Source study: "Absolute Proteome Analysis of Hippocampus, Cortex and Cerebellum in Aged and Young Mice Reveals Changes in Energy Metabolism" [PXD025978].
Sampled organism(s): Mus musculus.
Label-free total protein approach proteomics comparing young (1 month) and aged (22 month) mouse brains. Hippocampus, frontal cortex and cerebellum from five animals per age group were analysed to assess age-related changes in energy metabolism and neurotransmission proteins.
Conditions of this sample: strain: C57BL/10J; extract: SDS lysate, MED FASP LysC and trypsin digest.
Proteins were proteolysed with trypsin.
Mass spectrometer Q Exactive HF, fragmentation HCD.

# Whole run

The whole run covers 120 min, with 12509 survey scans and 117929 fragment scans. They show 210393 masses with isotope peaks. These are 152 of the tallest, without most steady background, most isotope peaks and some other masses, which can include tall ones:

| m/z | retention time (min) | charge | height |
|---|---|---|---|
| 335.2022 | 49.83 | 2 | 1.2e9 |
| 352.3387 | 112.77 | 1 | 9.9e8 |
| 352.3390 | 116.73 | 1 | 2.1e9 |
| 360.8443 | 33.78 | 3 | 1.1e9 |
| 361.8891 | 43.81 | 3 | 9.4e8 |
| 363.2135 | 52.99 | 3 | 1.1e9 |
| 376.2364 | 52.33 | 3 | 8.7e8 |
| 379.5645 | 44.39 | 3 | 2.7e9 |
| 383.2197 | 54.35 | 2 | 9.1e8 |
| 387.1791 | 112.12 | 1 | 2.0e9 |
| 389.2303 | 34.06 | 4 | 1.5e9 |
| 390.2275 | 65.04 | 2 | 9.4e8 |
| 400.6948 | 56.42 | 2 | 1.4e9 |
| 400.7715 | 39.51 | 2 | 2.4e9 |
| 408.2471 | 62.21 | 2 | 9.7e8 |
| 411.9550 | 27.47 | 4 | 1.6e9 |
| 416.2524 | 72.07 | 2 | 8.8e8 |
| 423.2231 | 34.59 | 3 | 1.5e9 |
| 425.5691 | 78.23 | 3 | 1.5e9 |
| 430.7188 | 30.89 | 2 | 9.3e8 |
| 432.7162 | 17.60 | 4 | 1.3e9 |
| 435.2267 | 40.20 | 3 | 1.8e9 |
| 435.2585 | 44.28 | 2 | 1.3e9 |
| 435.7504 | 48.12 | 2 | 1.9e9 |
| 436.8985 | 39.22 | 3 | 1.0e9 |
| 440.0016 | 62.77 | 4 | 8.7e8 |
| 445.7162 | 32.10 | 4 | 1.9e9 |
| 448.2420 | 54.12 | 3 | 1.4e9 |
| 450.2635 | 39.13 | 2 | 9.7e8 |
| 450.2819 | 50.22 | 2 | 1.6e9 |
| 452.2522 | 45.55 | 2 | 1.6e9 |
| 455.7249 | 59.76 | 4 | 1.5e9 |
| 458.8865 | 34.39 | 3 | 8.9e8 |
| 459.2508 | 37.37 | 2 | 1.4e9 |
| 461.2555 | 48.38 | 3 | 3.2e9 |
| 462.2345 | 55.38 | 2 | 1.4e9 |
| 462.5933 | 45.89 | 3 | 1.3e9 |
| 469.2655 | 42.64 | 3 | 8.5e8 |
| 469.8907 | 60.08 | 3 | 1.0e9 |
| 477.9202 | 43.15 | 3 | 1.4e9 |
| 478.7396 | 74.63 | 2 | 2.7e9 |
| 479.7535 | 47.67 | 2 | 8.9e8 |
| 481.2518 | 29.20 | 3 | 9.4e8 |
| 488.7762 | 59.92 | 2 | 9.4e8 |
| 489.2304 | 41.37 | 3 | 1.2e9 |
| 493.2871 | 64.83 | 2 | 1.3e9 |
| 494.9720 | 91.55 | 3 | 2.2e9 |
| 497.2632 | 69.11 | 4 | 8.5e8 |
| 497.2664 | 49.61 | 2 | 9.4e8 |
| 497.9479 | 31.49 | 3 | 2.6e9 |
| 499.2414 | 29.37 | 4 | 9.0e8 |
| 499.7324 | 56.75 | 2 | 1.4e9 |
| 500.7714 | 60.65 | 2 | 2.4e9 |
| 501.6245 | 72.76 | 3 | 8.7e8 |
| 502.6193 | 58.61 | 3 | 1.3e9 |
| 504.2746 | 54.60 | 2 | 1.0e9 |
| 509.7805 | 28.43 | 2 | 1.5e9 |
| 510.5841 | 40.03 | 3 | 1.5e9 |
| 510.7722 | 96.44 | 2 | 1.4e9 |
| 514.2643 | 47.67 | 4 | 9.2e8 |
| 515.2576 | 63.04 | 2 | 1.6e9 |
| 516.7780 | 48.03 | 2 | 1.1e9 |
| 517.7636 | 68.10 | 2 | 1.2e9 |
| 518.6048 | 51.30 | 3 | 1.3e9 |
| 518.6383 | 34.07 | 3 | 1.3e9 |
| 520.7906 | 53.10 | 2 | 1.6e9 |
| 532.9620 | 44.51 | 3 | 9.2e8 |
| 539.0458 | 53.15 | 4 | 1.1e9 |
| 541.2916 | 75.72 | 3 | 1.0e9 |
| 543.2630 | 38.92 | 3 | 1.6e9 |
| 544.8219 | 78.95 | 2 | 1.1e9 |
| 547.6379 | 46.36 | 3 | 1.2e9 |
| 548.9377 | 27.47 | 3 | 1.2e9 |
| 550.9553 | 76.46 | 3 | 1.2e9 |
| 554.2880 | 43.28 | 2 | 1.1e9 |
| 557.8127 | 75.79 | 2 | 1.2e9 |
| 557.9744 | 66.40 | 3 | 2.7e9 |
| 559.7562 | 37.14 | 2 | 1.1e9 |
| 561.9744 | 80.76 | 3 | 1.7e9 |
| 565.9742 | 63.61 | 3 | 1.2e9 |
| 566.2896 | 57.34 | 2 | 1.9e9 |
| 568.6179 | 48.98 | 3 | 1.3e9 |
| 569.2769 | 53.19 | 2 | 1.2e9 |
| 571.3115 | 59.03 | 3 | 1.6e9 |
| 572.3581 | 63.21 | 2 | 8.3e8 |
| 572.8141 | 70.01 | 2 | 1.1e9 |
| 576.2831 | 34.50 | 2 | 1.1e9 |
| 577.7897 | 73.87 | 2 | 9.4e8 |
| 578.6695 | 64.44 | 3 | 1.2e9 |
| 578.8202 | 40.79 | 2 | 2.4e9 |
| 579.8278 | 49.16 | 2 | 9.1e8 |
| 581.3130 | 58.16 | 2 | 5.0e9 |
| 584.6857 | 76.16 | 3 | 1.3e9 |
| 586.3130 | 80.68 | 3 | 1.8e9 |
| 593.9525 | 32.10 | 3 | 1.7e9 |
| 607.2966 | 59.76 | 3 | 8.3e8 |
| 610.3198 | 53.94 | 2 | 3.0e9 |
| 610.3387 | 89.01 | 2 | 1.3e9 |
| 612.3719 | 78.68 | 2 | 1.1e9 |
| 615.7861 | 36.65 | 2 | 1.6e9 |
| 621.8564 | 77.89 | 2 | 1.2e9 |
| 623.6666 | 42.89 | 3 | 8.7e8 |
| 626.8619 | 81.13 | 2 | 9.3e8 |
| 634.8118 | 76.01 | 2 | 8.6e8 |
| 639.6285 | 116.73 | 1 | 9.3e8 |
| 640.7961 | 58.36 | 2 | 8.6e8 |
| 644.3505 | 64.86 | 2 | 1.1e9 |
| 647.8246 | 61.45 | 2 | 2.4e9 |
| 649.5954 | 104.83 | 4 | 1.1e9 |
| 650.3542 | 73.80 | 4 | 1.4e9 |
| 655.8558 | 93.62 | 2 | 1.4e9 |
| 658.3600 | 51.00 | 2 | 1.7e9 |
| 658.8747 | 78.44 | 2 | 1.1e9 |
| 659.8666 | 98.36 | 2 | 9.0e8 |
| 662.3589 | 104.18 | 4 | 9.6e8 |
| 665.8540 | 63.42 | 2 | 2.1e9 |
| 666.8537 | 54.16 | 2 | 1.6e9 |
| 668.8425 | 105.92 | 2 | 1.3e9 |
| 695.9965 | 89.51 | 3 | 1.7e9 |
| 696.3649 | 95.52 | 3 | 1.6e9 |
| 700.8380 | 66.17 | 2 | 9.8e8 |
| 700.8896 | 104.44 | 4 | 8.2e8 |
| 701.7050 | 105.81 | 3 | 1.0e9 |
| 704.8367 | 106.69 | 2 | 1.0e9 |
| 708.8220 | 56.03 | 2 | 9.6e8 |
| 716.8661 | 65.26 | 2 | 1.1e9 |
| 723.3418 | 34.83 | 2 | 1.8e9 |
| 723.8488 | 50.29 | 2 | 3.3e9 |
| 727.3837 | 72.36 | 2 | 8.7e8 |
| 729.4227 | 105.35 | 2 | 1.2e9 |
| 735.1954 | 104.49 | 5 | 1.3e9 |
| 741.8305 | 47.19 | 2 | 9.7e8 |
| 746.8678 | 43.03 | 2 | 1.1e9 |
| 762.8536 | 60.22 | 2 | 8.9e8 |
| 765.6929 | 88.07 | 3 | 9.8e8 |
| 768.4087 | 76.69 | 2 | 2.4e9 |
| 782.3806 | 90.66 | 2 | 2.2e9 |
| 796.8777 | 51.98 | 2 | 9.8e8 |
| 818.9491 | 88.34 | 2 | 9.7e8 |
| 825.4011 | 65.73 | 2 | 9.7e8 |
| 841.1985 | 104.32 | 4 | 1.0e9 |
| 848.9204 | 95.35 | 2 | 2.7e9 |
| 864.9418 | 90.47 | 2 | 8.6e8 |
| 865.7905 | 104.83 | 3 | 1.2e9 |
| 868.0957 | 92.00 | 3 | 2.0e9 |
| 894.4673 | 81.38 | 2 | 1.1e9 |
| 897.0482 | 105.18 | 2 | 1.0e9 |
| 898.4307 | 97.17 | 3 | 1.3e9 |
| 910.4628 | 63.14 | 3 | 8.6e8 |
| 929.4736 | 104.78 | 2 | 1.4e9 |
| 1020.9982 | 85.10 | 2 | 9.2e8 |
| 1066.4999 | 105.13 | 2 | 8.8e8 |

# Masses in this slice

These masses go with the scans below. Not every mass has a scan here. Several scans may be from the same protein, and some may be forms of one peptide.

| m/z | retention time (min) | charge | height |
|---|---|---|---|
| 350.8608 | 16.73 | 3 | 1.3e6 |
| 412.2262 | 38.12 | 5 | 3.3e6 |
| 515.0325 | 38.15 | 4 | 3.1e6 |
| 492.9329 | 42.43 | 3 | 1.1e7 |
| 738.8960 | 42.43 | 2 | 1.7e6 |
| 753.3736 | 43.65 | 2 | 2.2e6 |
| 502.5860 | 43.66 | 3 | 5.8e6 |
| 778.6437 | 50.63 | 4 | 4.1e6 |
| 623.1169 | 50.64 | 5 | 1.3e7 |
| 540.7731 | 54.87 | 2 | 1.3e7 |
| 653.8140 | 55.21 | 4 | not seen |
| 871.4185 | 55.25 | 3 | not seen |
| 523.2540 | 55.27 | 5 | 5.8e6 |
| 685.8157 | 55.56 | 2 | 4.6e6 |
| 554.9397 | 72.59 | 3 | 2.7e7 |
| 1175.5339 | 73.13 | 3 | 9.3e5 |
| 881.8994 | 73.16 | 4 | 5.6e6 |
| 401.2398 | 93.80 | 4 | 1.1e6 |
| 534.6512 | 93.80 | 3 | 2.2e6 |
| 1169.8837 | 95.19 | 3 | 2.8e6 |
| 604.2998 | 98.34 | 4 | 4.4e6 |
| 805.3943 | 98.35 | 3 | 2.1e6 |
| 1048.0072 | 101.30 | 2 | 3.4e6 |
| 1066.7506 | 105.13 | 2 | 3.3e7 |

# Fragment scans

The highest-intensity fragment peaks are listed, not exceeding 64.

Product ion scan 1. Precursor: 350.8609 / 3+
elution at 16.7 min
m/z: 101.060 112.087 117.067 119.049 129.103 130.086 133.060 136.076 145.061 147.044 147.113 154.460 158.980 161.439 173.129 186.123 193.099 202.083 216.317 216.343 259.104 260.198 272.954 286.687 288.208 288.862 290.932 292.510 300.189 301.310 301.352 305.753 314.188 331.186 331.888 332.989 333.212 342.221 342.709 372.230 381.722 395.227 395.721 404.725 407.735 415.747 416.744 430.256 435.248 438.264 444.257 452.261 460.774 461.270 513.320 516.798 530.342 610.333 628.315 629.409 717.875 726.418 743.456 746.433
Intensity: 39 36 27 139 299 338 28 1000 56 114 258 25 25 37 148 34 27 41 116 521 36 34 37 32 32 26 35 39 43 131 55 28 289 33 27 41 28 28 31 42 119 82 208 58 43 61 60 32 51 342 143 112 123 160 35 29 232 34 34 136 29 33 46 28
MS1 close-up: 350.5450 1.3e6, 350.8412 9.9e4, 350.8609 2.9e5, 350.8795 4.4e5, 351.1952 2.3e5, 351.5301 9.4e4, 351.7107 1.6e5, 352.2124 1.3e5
Fragment matches: 147.11 = y1 +K | 260.20 = y2 +I | 530.34 = y4 +NR | 629.41 = y5 +V | 743.46 = y6 +N | 372.23 = y6²⁺ | 415.75 = y7²⁺ +S | 444.26 = y8²⁺ +G | 129.10 = y1-H2O | 130.09 = y1-NH3 | 513.32 = y4-NH3 | 435.25 = y8-H2O²⁺ | 193.10 = a2 | 259.10 = int GSN | 112.09 = imm R-NH3 | 136.08 = imm Y
Top hit: YGSNVNRIK, firm, 99%

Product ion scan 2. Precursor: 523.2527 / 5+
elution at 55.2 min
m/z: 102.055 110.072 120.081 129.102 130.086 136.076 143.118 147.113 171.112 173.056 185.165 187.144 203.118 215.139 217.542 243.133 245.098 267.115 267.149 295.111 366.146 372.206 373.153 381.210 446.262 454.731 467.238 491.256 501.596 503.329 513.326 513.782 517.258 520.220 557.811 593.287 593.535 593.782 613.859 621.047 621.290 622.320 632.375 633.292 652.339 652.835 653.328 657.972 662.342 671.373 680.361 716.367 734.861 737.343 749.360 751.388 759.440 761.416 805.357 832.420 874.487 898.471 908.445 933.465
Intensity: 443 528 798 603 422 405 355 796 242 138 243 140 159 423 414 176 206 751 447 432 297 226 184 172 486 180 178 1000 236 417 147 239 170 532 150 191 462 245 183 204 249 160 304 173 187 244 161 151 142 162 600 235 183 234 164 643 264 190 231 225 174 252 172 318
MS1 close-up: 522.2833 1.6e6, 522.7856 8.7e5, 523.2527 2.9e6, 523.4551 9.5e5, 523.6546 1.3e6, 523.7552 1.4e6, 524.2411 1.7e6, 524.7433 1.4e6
Fragment matches: 147.11 = y1 +K | 381.21 = y3 +YA | 622.32 = y6 +GPS | 737.34 = y7 +D | 243.13 = b2 +LE | 129.10 = y1-H2O | 130.09 = y1-NH3 | 215.14 = a2 | 513.33 = int RISR | 102.06 = imm E | 110.07 = imm H | 120.08 = imm F | 136.08 = imm Y
Top hit: LESSVSERISRFDTMHDGPSYAK, tentative, 60%

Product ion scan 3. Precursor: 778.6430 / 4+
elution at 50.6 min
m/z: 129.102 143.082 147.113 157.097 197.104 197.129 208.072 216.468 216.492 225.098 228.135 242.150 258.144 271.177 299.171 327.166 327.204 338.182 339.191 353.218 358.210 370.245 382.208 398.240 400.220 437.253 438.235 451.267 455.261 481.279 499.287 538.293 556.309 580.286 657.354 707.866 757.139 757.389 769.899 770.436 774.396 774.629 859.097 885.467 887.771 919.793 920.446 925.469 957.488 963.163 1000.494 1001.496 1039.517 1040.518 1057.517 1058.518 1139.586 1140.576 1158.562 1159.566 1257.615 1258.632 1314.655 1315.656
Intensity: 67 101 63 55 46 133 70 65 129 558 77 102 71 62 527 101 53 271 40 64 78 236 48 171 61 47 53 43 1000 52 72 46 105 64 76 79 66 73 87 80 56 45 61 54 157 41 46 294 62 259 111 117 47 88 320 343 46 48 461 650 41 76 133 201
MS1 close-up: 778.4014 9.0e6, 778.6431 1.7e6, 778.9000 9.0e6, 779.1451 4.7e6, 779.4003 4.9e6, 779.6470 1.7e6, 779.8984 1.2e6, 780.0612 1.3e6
Fragment matches: 147.11 = y1 +K | 1040.52 = y9 | 1139.59 = y10 +V | 580.29 = y16³⁺ | 1039.52 = y19²⁺ +PLE | 887.77 = y24³⁺ | 925.47 = y25³⁺ +L | 963.16 = y26³⁺ +I | 225.10 = b2 +SH | 338.18 = b3 +I | 451.27 = b4 +L | 538.29 = b5 +S | 129.10 = y1-H2O | 258.14 = y2-NH3 | 197.10 = a2 | 774.40 = parent-NH3⁴⁺
Top hit: SHILSPRNEPLEDAEANVVGSERAQHQK, good, 90%

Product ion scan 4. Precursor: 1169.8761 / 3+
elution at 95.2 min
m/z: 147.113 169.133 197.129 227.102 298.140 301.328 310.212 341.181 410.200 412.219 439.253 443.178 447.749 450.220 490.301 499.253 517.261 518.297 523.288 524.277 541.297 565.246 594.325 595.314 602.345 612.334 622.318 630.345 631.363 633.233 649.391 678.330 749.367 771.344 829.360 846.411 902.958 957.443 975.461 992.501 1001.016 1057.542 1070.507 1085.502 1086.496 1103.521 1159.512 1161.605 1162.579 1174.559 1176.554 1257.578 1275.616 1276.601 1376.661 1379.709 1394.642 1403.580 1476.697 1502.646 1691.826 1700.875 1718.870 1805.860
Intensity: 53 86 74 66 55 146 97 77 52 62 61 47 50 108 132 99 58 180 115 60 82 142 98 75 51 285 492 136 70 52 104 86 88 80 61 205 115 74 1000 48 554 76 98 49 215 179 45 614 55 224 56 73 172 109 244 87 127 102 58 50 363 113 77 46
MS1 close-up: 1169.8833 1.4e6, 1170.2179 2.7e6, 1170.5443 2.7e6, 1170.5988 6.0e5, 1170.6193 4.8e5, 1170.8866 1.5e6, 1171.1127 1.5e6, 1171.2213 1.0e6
Fragment matches: 147.11 = y1 +K | 450.22 = y4 +STD | 565.25 = y5 +D | 678.33 = y6 +L | 749.37 = y7 +A | 975.46 = y9 +PE | 1103.52 = y10 +Q | 1174.56 = y11 +A | 1275.62 = y12 +T | 1376.66 = y13 +T | 517.26 = b6 | 630.35 = b7 +L | 1085.50 = y10-H2O | 1086.50 = y10-NH3 | 341.18 = b4-H2O | 412.22 = b5-H2O | 499.25 = b6-H2O | 612.33 = b7-H2O | 298.14 = int PEA | 443.18 = int PSEE
Top hit: GTSLASLPSEESQLSTEAEDVTTAQPEALDSTDK, good, 90%
Likely interfering peptide: EPIPVLPTVHYNMGGIPTNYK (2+), giving 227.10 = b2 | 622.32 = y5 | 649.39 = b6 | 1394.64 = y12 | 1691.83 = y15

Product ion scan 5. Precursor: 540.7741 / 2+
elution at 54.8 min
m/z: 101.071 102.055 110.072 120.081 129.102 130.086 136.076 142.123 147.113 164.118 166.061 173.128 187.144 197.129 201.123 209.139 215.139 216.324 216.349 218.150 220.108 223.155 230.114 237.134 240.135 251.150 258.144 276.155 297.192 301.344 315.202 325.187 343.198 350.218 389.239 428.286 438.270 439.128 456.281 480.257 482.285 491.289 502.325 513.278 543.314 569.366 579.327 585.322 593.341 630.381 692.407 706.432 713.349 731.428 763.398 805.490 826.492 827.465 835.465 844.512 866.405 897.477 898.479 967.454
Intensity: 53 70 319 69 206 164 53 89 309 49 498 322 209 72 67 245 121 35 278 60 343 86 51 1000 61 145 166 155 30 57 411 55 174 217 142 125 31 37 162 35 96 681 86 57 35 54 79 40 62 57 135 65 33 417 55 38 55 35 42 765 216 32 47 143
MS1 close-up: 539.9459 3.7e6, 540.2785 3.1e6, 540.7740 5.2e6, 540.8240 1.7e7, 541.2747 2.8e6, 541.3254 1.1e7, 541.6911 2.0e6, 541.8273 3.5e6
Fragment matches: 147.11 = y1 +K | 218.15 = y2 +A | 315.20 = y3 +P | 428.29 = y4 +L | 543.31 = y5 +D | 763.40 = y7 +GY | 866.41 = y8 +C | 967.45 = y9 +T | 215.14 = b2 +IT | 129.10 = y1-H2O | 130.09 = y1-NH3 | 201.12 = y2-NH3 | 297.19 = y3-H2O | 197.13 = b2-H2O | 187.14 = a2 | 439.13 = int CGYD | 136.08 = imm Y
Top hit: ITCGYDLPAK, firm, 99%
Likely interfering peptide: VHLTQLLEK (2+), giving 237.13 = b2 | 276.16 = y2 | 350.22 = b3 | 389.24 = y3 | 502.33 = y4 | 579.33 = b5 | 630.38 = y5 | 692.41 = b6 | 731.43 = y6 | 805.49 = b7 | 844.51 = y7

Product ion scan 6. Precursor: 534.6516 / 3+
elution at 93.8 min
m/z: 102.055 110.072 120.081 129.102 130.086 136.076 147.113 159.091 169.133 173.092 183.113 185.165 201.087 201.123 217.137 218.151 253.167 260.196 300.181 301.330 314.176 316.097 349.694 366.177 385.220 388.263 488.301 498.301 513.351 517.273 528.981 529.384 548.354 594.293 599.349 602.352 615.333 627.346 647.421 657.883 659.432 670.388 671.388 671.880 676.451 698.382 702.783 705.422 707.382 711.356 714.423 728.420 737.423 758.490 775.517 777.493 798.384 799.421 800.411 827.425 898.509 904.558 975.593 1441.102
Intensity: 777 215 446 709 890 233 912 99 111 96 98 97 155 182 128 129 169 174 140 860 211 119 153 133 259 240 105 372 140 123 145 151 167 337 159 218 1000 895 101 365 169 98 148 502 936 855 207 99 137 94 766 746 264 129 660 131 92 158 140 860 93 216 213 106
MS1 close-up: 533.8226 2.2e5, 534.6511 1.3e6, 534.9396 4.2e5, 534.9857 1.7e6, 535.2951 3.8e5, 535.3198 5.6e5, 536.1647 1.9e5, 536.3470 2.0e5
Fragment matches: 147.11 = y1 +K | 260.20 = y2 +L | 529.38 = y4 +RL | 676.45 = y5 +F | 775.52 = y6 +V | 388.26 = y6²⁺ | 904.56 = y7 +E | 975.59 = y8 +A | 488.30 = y8²⁺ | 385.22 = b3 +IRD | 498.30 = b4 +L | 627.35 = b5 +E | 314.18 = b5²⁺ | 698.38 = b6 +A | 349.69 = b6²⁺ | 827.43 = b7 +E | 615.33 = b10²⁺ +VFR | 671.88 = b11²⁺ +L | 728.42 = b12²⁺ +L | 129.10 = y1-H2O | 130.09 = y1-NH3 | 758.49 = y6-NH3 | 253.17 = b2-NH3 | 599.35 = a5 | 670.39 = a6 | 528.98 = parent-NH3³⁺ | 173.09 = int EA-CO | 201.09 = int EA | 102.06 = imm E | 120.08 = imm F
Top hit: IRDLEAEVFRLLK, firm, 99%

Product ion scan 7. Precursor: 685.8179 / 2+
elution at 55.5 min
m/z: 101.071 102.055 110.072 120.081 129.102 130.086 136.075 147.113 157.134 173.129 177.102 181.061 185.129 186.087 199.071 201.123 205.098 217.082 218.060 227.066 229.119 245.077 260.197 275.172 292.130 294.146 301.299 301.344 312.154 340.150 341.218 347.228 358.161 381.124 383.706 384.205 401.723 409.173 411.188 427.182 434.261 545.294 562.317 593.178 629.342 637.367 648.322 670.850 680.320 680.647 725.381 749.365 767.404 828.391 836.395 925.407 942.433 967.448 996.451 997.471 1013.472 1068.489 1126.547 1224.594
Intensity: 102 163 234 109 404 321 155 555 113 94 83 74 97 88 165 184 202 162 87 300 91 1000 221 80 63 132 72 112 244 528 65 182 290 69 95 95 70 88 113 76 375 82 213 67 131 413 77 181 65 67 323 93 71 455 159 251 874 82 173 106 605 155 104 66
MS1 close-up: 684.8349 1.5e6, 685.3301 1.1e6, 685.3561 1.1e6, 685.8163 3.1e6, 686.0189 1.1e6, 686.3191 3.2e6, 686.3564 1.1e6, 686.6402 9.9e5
Fragment matches: 147.11 = y1 +K | 260.20 = y2 +L | 347.23 = y3 +S | 434.26 = y4 +S | 562.32 = y5 +Q | 725.38 = y6 +Y | 828.39 = y7 +C | 942.43 = y8 +N | 1013.47 = y9 +A | 1126.55 = y10 +L | 245.08 = b2 +ED | 358.16 = b3 +L | 129.10 = y1-H2O | 130.09 = y1-NH3 | 545.29 = y5-NH3 | 925.41 = y8-NH3 | 996.45 = y9-NH3 | 227.07 = b2-H2O | 340.15 = b3-H2O | 411.19 = b4-H2O | 102.06 = a1 | 217.08 = a2 | 157.13 = int LA-CO | 173.13 = int SL-CO | 185.13 = int LA | 186.09 = int AN | 201.12 = int SL | 218.06 = int NC | 229.12 = int DL | 292.13 = int YQ | 381.12 = int NCY | 101.07 = imm Q | 136.08 = imm Y
Top hit: EDLANCYQSSLK, firm, 99%

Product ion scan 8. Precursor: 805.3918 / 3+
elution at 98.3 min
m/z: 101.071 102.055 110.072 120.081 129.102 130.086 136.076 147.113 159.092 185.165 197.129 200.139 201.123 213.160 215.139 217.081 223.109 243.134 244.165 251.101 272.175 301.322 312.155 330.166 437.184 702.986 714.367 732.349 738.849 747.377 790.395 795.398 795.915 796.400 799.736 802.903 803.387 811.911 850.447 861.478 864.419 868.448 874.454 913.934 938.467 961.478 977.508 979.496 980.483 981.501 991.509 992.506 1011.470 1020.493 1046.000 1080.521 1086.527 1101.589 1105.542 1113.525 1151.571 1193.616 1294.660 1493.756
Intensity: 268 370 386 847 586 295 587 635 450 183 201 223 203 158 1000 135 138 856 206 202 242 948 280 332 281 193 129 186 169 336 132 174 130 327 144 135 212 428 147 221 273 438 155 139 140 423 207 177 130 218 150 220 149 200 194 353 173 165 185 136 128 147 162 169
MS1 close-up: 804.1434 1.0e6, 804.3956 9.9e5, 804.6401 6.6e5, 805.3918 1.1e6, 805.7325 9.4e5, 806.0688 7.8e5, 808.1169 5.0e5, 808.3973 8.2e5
Fragment matches: 147.11 = y1 +K | 977.51 = y8 | 1080.52 = y9 +C | 1193.62 = y10 +L | 1294.66 = y11 +T | 1493.76 = y13 +AQ | 747.38 = y13²⁺ | 811.91 = y14²⁺ +E | 868.45 = y15²⁺ +I | 961.48 = y16²⁺ +W | 1086.53 = y18²⁺ +SY | 243.13 = b2 +LE | 330.17 = b3 +S | 129.10 = y1-H2O | 130.09 = y1-NH3 | 802.90 = y14-H2O²⁺ | 803.39 = y14-NH3²⁺ | 312.16 = b3-H2O | 215.14 = a2 | 799.74 = parent-NH3³⁺ | 201.12 = int TV | 217.08 = int ES | 223.11 = int SY-CO | 251.10 = int SY | 437.18 = int SYW | 101.07 = imm Q | 102.06 = imm E | 110.07 = imm H | 136.08 = imm Y | 159.09 = imm W
Top hit: LESYWIEAQTLCHTVNEHLK, good, 90%

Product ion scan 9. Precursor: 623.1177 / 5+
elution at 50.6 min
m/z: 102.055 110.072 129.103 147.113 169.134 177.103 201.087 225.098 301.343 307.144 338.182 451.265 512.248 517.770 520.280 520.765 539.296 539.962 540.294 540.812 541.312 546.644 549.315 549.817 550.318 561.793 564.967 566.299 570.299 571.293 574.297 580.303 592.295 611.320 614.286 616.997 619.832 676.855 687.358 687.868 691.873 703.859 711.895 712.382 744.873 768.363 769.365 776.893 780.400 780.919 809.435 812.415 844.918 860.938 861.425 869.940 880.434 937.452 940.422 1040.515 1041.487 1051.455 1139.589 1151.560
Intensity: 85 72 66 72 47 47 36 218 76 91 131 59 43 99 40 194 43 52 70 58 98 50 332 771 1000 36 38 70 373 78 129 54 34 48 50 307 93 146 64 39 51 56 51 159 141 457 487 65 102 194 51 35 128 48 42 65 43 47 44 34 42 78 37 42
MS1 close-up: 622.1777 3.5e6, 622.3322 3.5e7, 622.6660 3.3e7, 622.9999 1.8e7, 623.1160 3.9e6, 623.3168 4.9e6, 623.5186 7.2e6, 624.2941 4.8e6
Same neutral mass as scan 3, at another charge and at about the same time. Recurring here: scan 3's b2, b3, b4, y1, y9 and y10.
Fragment matches: 147.11 = y1 +K | 540.29 = y4 +QHQ | 611.32 = y5 +A | 1040.52 = y9 | 520.77 = y9²⁺ | 1139.59 = y10 +V | 570.30 = y10²⁺ | 619.83 = y11²⁺ +V | 676.86 = y12²⁺ +N | 712.38 = y13²⁺ +A | 776.89 = y14²⁺ +E | 812.42 = y15²⁺ +A | 869.94 = y16²⁺ +D | 225.10 = b2 +SH | 338.18 = b3 +I | 451.27 = b4 +L | 517.77 = b9²⁺ | 566.30 = b10²⁺ +P | 687.36 = b12²⁺ +LE | 744.87 = b13²⁺ +D | 780.40 = b14²⁺ +A | 844.92 = b15²⁺ +E | 880.43 = b16²⁺ +A | 937.45 = b17²⁺ +N | 129.10 = y1-H2O | 512.25 = y9-NH3²⁺ | 561.79 = y10-NH3²⁺ | 703.86 = y13-NH3²⁺ | 860.94 = y16-H2O²⁺ | 861.43 = y16-NH3²⁺ | 520.28 = b5-H2O | 102.06 = imm E | 110.07 = imm H
Top hit: SHILSPRNEPLEDAEANVVGSERAQHQK, firm, 99%

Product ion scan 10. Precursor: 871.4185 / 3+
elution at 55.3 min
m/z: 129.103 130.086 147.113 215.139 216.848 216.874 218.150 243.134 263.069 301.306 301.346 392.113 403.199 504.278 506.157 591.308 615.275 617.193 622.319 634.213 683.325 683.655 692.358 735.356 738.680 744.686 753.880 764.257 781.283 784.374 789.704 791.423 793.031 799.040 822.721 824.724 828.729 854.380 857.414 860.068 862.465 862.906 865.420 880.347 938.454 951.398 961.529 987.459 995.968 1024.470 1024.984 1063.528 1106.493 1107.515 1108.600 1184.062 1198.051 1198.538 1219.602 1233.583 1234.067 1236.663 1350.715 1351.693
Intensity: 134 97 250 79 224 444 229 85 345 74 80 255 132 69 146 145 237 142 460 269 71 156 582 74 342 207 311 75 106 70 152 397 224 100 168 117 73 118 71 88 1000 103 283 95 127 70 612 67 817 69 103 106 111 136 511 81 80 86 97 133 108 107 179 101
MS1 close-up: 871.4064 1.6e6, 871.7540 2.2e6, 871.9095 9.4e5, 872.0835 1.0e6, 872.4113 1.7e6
Fragment matches: 147.11 = y1 +K | 218.15 = y2 +A | 622.32 = y6 | 1106.49 = y10 | 862.91 = y15²⁺ | 243.13 = b2 +LE | 753.88 = b13²⁺ | 938.45 = b16²⁺ +TMH | 995.97 = b17²⁺ +D | 1024.47 = b18²⁺ +G | 1198.05 = b21²⁺ +PSY | 129.10 = y1-H2O | 130.09 = y1-NH3 | 987.46 = b17-NH3²⁺ | 1107.52 = b20-H2O²⁺ | 215.14 = a2 | 865.42 = parent-H2O³⁺
Top hit: LESSVSERISRFDTMHDGPSYAK, good, 90%
Likely interfering peptide: M[Oxidation]DENEFVAVTSTNAAK (2+), giving 263.07 = b2 | 392.11 = b3 | 504.28 = y5 | 506.16 = b4 | 591.31 = y6 | 692.36 = y7 | 791.42 = y8 | 862.47 = y9 | 961.53 = y10 | 1108.60 = y11 | 1351.69 = y13

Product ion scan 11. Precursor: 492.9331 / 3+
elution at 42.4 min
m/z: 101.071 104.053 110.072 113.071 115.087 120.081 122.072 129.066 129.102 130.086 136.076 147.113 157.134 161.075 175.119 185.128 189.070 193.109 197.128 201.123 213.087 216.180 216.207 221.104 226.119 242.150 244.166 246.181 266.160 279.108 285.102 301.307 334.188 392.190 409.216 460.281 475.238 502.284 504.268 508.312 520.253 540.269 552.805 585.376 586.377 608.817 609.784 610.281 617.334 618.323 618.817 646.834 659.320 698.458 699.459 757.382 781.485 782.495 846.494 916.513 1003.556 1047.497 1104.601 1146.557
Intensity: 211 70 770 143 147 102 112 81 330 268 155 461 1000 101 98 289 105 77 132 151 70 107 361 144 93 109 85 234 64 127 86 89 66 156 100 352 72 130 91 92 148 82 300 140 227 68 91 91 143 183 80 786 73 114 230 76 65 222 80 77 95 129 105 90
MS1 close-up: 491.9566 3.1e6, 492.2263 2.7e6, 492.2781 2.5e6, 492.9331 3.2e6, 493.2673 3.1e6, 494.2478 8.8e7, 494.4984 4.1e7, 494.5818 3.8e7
Fragment matches: 147.11 = y1 +K | 246.18 = y2 +V | 916.51 = y8 | 1003.56 = y9 +S | 502.28 = y9²⁺ | 1104.60 = y10 +T | 552.81 = y10²⁺ | 618.32 = y11²⁺ +M | 646.83 = y12²⁺ +G | 185.13 = b2 +AL | 242.15 = b3 +G | 1047.50 = b10 | 129.10 = y1-H2O | 130.09 = y1-NH3 | 157.13 = a2 | 101.07 = imm Q | 104.05 = imm M
Top hit: ALGMTSSQDRALVK, firm, 99%

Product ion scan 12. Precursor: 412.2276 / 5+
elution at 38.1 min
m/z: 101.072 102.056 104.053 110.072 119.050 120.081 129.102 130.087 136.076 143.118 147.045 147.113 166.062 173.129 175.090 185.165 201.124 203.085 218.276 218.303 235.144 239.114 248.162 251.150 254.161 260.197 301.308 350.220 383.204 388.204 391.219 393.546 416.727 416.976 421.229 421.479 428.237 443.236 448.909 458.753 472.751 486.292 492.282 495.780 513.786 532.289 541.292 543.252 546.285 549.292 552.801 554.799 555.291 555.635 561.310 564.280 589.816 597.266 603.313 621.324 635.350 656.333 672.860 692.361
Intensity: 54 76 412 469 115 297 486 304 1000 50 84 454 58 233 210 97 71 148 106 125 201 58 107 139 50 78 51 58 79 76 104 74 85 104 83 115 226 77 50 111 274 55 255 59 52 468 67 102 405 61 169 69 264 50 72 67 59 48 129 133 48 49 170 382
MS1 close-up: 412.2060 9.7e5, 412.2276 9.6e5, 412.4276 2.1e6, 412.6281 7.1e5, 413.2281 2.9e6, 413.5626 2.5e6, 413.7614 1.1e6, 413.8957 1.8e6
Fragment matches: 147.11 = y1 +K | 543.25 = y5 | 656.33 = y6 +I | 672.86 = y13²⁺ | 448.91 = y13³⁺ | 129.10 = y1-H2O | 130.09 = y1-NH3 | 635.35 = y12-H2O²⁺ | 235.14 = a2 | 350.22 = int VIH | 110.07 = imm H | 136.08 = imm Y
Top hit: YVIHTVGPIARGHIN[Deamidated]GSHK, fair, 70%

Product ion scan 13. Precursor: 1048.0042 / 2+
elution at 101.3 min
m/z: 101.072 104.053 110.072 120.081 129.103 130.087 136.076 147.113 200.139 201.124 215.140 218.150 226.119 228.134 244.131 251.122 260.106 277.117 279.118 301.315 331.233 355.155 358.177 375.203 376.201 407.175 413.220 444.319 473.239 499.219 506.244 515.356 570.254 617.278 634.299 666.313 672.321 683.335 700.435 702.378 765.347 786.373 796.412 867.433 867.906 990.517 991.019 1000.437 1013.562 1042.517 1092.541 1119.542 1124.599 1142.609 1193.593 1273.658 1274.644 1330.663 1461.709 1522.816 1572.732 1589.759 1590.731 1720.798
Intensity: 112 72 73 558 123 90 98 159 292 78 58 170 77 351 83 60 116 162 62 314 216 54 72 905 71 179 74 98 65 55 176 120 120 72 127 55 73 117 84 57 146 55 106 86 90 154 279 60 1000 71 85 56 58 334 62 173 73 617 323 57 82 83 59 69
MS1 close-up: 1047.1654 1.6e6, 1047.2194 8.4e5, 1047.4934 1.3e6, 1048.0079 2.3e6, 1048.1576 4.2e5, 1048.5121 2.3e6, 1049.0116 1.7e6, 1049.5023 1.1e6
Fragment matches: 147.11 = y1 +K | 218.15 = y2 +A | 331.23 = y3 +I | 444.32 = y4 +I | 515.36 = y5 +A | 700.44 = y7 +NA | 1013.56 = y10 +PSE | 1142.61 = y11 +E | 1273.66 = y12 +M | 1330.66 = y13 +G | 1461.71 = y14 +M | 1589.76 = y15 +Q | 1720.80 = y16 +M | 228.13 = b2 +NL | 375.20 = b3 +F | 506.24 = b4 +M | 634.30 = b5 +Q | 765.35 = b6 +M | 129.10 = y1-H2O | 130.09 = y1-NH3 | 201.12 = y2-NH3 | 1124.60 = y11-H2O | 1572.73 = y15-NH3 | 786.37 = y15-H2O²⁺ | 358.18 = b3-NH3 | 617.28 = b5-NH3 | 200.14 = a2 | 251.12 = int FM-CO | 260.11 = int MQ | 279.12 = int FM | 407.18 = int FMQ | 570.25 = int PSENAA | 101.07 = imm Q | 104.05 = imm M | 120.08 = imm F
Top hit: NLFMQMGMEPSENAAIIAK, firm, 99%

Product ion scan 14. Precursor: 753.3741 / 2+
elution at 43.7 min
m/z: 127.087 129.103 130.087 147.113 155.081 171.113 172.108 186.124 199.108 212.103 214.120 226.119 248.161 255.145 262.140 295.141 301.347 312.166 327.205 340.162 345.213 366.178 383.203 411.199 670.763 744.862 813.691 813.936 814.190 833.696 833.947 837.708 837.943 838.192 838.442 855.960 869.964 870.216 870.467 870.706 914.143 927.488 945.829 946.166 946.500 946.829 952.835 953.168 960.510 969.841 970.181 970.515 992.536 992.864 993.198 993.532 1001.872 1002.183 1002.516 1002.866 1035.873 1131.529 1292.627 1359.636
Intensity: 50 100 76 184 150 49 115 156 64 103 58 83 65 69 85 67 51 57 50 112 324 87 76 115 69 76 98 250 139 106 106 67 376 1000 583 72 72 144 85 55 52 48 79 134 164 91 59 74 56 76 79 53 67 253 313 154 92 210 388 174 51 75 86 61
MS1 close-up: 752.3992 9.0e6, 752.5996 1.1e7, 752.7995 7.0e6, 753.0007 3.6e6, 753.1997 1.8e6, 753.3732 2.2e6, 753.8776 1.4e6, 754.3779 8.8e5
Fragment matches: 147.11 = y1 +K | 262.14 = y2 +D | 1292.63 = y11 | 214.12 = b2 +NV | 1131.53 = b10 | 1359.64 = b12 +ID | 129.10 = y1-H2O | 130.09 = y1-NH3 | 186.12 = a2 | 744.86 = parent-NH3²⁺
Top hit: NVTDSLRESEIDK, good, 90%

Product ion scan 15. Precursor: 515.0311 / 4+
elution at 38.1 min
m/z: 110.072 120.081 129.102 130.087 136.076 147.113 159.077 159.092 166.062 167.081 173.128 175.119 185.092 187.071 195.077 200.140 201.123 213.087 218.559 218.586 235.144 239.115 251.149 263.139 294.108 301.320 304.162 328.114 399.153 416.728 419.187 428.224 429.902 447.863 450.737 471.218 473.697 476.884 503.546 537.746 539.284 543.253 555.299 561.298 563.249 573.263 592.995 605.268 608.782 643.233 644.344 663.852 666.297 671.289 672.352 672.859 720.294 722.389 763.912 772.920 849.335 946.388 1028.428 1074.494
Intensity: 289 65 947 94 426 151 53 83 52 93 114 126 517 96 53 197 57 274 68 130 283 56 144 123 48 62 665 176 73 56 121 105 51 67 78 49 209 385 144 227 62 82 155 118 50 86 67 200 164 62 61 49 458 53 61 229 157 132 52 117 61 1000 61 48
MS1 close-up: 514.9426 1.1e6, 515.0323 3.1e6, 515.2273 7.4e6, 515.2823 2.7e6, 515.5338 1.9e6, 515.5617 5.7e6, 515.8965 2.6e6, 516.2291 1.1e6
Fragment matches: 147.11 = y1 +K | 428.22 = y4 +GSH | 543.25 = y5 +N[Deamidated] | 539.28 = y10²⁺ | 644.34 = y12²⁺ +PI | 429.90 = y12³⁺ | 672.86 = y13²⁺ +G | 722.39 = y14²⁺ +V | 772.92 = y15²⁺ +T | 561.30 = y16³⁺ +H | 263.14 = b2 +YV | 129.10 = y1-H2O | 130.09 = y1-NH3 | 663.85 = y13-H2O²⁺ | 763.91 = y15-H2O²⁺ | 235.14 = a2 | 110.07 = imm H | 136.08 = imm Y
Top hit: YVIHTVGPIARGHIN[Deamidated]GSHK, firm, 98%

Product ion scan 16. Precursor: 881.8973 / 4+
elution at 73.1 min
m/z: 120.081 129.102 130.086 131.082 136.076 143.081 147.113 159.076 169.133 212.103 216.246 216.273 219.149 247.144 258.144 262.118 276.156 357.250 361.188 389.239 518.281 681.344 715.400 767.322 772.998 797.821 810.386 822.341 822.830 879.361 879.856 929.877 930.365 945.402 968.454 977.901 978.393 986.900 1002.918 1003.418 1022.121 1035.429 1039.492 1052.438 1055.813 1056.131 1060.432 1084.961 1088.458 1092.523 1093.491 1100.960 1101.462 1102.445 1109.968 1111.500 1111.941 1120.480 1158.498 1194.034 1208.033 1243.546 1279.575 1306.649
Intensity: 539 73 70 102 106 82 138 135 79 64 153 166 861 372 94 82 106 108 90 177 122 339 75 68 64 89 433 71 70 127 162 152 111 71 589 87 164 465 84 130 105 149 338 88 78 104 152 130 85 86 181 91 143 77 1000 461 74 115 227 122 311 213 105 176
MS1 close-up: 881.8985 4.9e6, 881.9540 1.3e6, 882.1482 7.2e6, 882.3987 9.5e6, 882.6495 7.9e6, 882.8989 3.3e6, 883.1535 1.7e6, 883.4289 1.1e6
Fragment matches: 147.11 = y1 +K | 276.16 = y2 +E | 389.24 = y3 +L | 518.28 = y4 +E | 681.34 = y5 +Y | 810.39 = y6 +E | 968.45 = y8 +SA | 1039.49 = y9 +A | 1306.65 = y12 +PVA | 1093.49 = y28³⁺ | 247.14 = b2 +VF | 361.19 = b3 +N | 945.40 = b15²⁺ | 1002.92 = b16²⁺ +D | 1109.97 = b18²⁺ +VD | 1158.50 = b19²⁺ +P | 1208.03 = b20²⁺ +V | 1243.55 = b21²⁺ +A | 129.10 = y1-H2O | 130.09 = y1-NH3 | 258.14 = y2-H2O | 1092.52 = y10-H2O | 1100.96 = b18-H2O²⁺ | 1101.46 = b18-NH3²⁺ | 219.15 = a2 | 131.08 = int AS-CO | 143.08 = int AA | 159.08 = int AS | 262.12 = int FN | 120.08 = imm F | 136.08 = imm Y | 1003.42 = b16²⁺ M+1
Top hit: VFNTYSNEDYDRRNDDVDPVAASAEYELEK, firm, 99%

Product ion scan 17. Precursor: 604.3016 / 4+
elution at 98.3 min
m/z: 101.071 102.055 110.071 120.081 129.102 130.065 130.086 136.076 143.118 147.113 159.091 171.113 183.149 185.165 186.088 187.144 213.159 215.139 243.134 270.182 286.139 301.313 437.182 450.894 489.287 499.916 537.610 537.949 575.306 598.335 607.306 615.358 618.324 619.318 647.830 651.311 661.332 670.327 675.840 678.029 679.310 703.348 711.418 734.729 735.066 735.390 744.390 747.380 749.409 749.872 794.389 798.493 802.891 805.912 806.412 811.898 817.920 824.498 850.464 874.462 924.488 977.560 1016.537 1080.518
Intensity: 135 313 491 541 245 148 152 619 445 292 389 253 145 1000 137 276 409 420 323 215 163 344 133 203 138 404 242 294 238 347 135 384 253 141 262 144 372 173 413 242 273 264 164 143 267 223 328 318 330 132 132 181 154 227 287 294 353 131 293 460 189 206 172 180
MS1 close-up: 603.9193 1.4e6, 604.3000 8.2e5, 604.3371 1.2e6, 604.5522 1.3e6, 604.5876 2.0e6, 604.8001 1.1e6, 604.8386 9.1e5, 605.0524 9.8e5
Same neutral mass as scan 8, in a different charge state and at about the same time. The peaks in common include scan 8's b2, y1, y9, y13²⁺ and y14²⁺.
Fragment matches: 147.11 = y1 +K | 1080.52 = y9 | 647.83 = y11²⁺ +TL | 747.38 = y13²⁺ +AQ | 811.90 = y14²⁺ +E | 243.13 = b2 +LE | 679.31 = b5 +SYW | 129.10 = y1-H2O | 130.09 = y1-NH3 | 703.35 = y12-NH3²⁺ | 802.89 = y14-H2O²⁺ | 215.14 = a2 | 651.31 = a5 | 437.18 = int SYW | 101.07 = imm Q | 102.06 = imm E | 110.07 = imm H | 136.08 = imm Y | 159.09 = imm W
Top hit: LESYWIEAQTLCHTVNEHLK, good, 90%

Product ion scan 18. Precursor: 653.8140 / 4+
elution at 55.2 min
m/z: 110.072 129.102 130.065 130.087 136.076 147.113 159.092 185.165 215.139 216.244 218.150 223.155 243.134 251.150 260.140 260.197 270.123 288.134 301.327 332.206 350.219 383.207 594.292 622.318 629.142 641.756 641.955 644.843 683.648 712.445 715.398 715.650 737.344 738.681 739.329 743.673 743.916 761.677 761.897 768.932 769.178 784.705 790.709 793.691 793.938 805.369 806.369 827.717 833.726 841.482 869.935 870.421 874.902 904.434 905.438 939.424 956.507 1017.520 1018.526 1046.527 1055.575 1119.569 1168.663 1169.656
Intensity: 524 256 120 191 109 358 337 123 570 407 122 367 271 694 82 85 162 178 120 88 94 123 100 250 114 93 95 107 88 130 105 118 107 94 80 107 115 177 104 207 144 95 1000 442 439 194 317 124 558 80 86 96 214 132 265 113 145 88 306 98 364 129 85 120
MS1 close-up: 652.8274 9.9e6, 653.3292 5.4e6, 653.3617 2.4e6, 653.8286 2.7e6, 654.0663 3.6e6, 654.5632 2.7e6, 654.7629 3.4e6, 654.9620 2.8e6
The same neutral mass as scan 10, in a different charge state and at about the same time. Recurring here: that scan's b2, y1, y2 and y6.
Fragment matches: 147.11 = y1 +K | 218.15 = y2 +A | 622.32 = y6 | 737.34 = y7 +D | 806.37 = y14²⁺ | 790.71 = y21³⁺ | 833.73 = y22³⁺ +E | 243.13 = b2 +LE | 869.94 = b15²⁺ | 129.10 = y1-H2O | 130.09 = y1-NH3 | 215.14 = a2 | 110.07 = imm H | 136.08 = imm Y
Top hit: LESSVSERISRFDTMHDGPSYAK, good, 90%
Likely interfering peptide: HLVDEPQNLIK (2+), giving 251.15 = b2 | 260.20 = y2 | 350.22 = b3 | 594.29 = b5 | 841.48 = y7 | 956.51 = y8 | 1046.53 = b9 | 1055.58 = y9 | 1168.66 = y10

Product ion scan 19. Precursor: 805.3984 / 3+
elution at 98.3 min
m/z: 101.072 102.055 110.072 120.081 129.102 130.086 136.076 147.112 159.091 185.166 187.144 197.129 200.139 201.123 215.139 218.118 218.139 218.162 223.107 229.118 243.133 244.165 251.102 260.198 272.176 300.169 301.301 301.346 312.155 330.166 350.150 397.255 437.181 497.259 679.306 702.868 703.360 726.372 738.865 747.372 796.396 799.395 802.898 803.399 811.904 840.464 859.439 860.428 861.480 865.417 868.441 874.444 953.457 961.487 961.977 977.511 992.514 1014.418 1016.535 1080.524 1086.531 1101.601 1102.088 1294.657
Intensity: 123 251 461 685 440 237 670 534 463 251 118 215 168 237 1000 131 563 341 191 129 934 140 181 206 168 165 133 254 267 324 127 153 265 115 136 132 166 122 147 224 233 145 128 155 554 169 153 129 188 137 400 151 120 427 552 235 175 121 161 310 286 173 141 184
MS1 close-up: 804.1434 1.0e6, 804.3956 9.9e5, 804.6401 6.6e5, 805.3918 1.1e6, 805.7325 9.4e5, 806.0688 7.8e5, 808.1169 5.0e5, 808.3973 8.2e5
Same neutral mass as scan 17, at another charge and at about the same time. Recurring here: scan 17's b2, b5, y1, y9, y13²⁺ and y14²⁺.
Fragment matches: 147.11 = y1 +K | 260.20 = y2 +L | 397.26 = y3 +H | 840.46 = y7 | 977.51 = y8 +H | 1080.52 = y9 +C | 1294.66 = y11 +TL | 747.37 = y13²⁺ +AQ | 811.90 = y14²⁺ +E | 868.44 = y15²⁺ +I | 961.49 = y16²⁺ +W | 1086.53 = y18²⁺ +SY | 243.13 = b2 +LE | 330.17 = b3 +S | 679.31 = b5 +YW | 129.10 = y1-H2O | 130.09 = y1-NH3 | 738.87 = y13-NH3²⁺ | 802.90 = y14-H2O²⁺ | 859.44 = y15-H2O²⁺ | 312.16 = b3-H2O | 215.14 = a2 | 799.40 = parent-H2O³⁺ | 201.12 = int TV | 223.11 = int SY-CO | 251.10 = int SY | 272.18 = int WI-CO | 300.17 = int WI | 350.15 = int YW | 437.18 = int SYW | 101.07 = imm Q | 102.06 = imm E | 110.07 = imm H | 136.08 = imm Y | 159.09 = imm W | 803.40 = y14-H2O²⁺ M+1
Top hit: LESYWIEAQTLCHTVNEHLK, firm, 99%

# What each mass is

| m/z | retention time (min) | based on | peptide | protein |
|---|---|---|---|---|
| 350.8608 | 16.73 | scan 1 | YGSNVNRIK | Ppp1r9a |
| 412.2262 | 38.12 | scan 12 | YVIHTVGPIARGHIN[Deamidated]GSHK (uncertain) | Macrod2, if the peptide is right |
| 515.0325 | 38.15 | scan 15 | YVIHTVGPIARGHIN[Deamidated]GSHK | Macrod2 |
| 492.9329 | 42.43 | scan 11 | ALGMTSSQDRALVK | Ppp1r9a |
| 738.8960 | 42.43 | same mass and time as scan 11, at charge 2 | ALGMTSSQDRALVK | Ppp1r9a |
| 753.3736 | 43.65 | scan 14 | NVTDSLRESEIDK | Osbpl11 |
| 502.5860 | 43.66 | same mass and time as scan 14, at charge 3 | NVTDSLRESEIDK | Osbpl11 |
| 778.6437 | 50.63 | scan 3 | SHILSPRNEPLEDAEANVVGSERAQHQK | Ppp1r9a |
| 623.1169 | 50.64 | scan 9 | SHILSPRNEPLEDAEANVVGSERAQHQK | Ppp1r9a |
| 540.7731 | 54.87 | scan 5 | ITCGYDLPAK | Macrod2 |
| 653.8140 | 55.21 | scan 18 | LESSVSERISRFDTMHDGPSYAK | Ppp1r9a |
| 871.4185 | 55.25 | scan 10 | LESSVSERISRFDTMHDGPSYAK | Ppp1r9a |
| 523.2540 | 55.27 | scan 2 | LESSVSERISRFDTMHDGPSYAK (uncertain) | Ppp1r9a, if the peptide is right |
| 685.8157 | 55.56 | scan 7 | EDLANCYQSSLK | Macrod2 |
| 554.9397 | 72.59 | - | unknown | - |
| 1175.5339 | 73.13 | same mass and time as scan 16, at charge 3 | VFNTYSNEDYDRRNDDVDPVAASAEYELEK | Ppp1r9a |
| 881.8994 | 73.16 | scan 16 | VFNTYSNEDYDRRNDDVDPVAASAEYELEK | Ppp1r9a |
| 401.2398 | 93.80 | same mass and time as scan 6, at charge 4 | IRDLEAEVFRLLK | Ppp1r9a |
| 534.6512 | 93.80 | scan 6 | IRDLEAEVFRLLK | Ppp1r9a |
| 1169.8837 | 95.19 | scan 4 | GTSLASLPSEESQLSTEAEDVTTAQPEALDSTDK | Ppp1r9a |
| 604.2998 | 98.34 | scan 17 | LESYWIEAQTLCHTVNEHLK | Ppp1r9a |
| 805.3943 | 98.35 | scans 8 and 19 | LESYWIEAQTLCHTVNEHLK | Ppp1r9a |
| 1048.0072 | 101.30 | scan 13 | NLFMQMGMEPSENAAIIAK | Ppp1r9a |
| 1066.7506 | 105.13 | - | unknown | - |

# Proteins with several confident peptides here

- Scans 1, 3, 4, 6, 8, 9, 10, 11, 13, 16, 17, 18 and 19: 9 peptides of Neurabin-1 (Ppp1r9a, H3BJD6). These scans cover residues 59-86, 116-138, 286-319, 335-362, 467-496, 733-752, 811-823 and 1227-1240 of its 1292 residues. Scan 2 may belong here too.
- Scans 5, 7 and 15: 3 peptides of ADP-ribose glycohydrolase MACROD2 (Macrod2, Q3UYG8). These scans cover residues 130-170 of its 475 residues. Scan 12 may belong here too.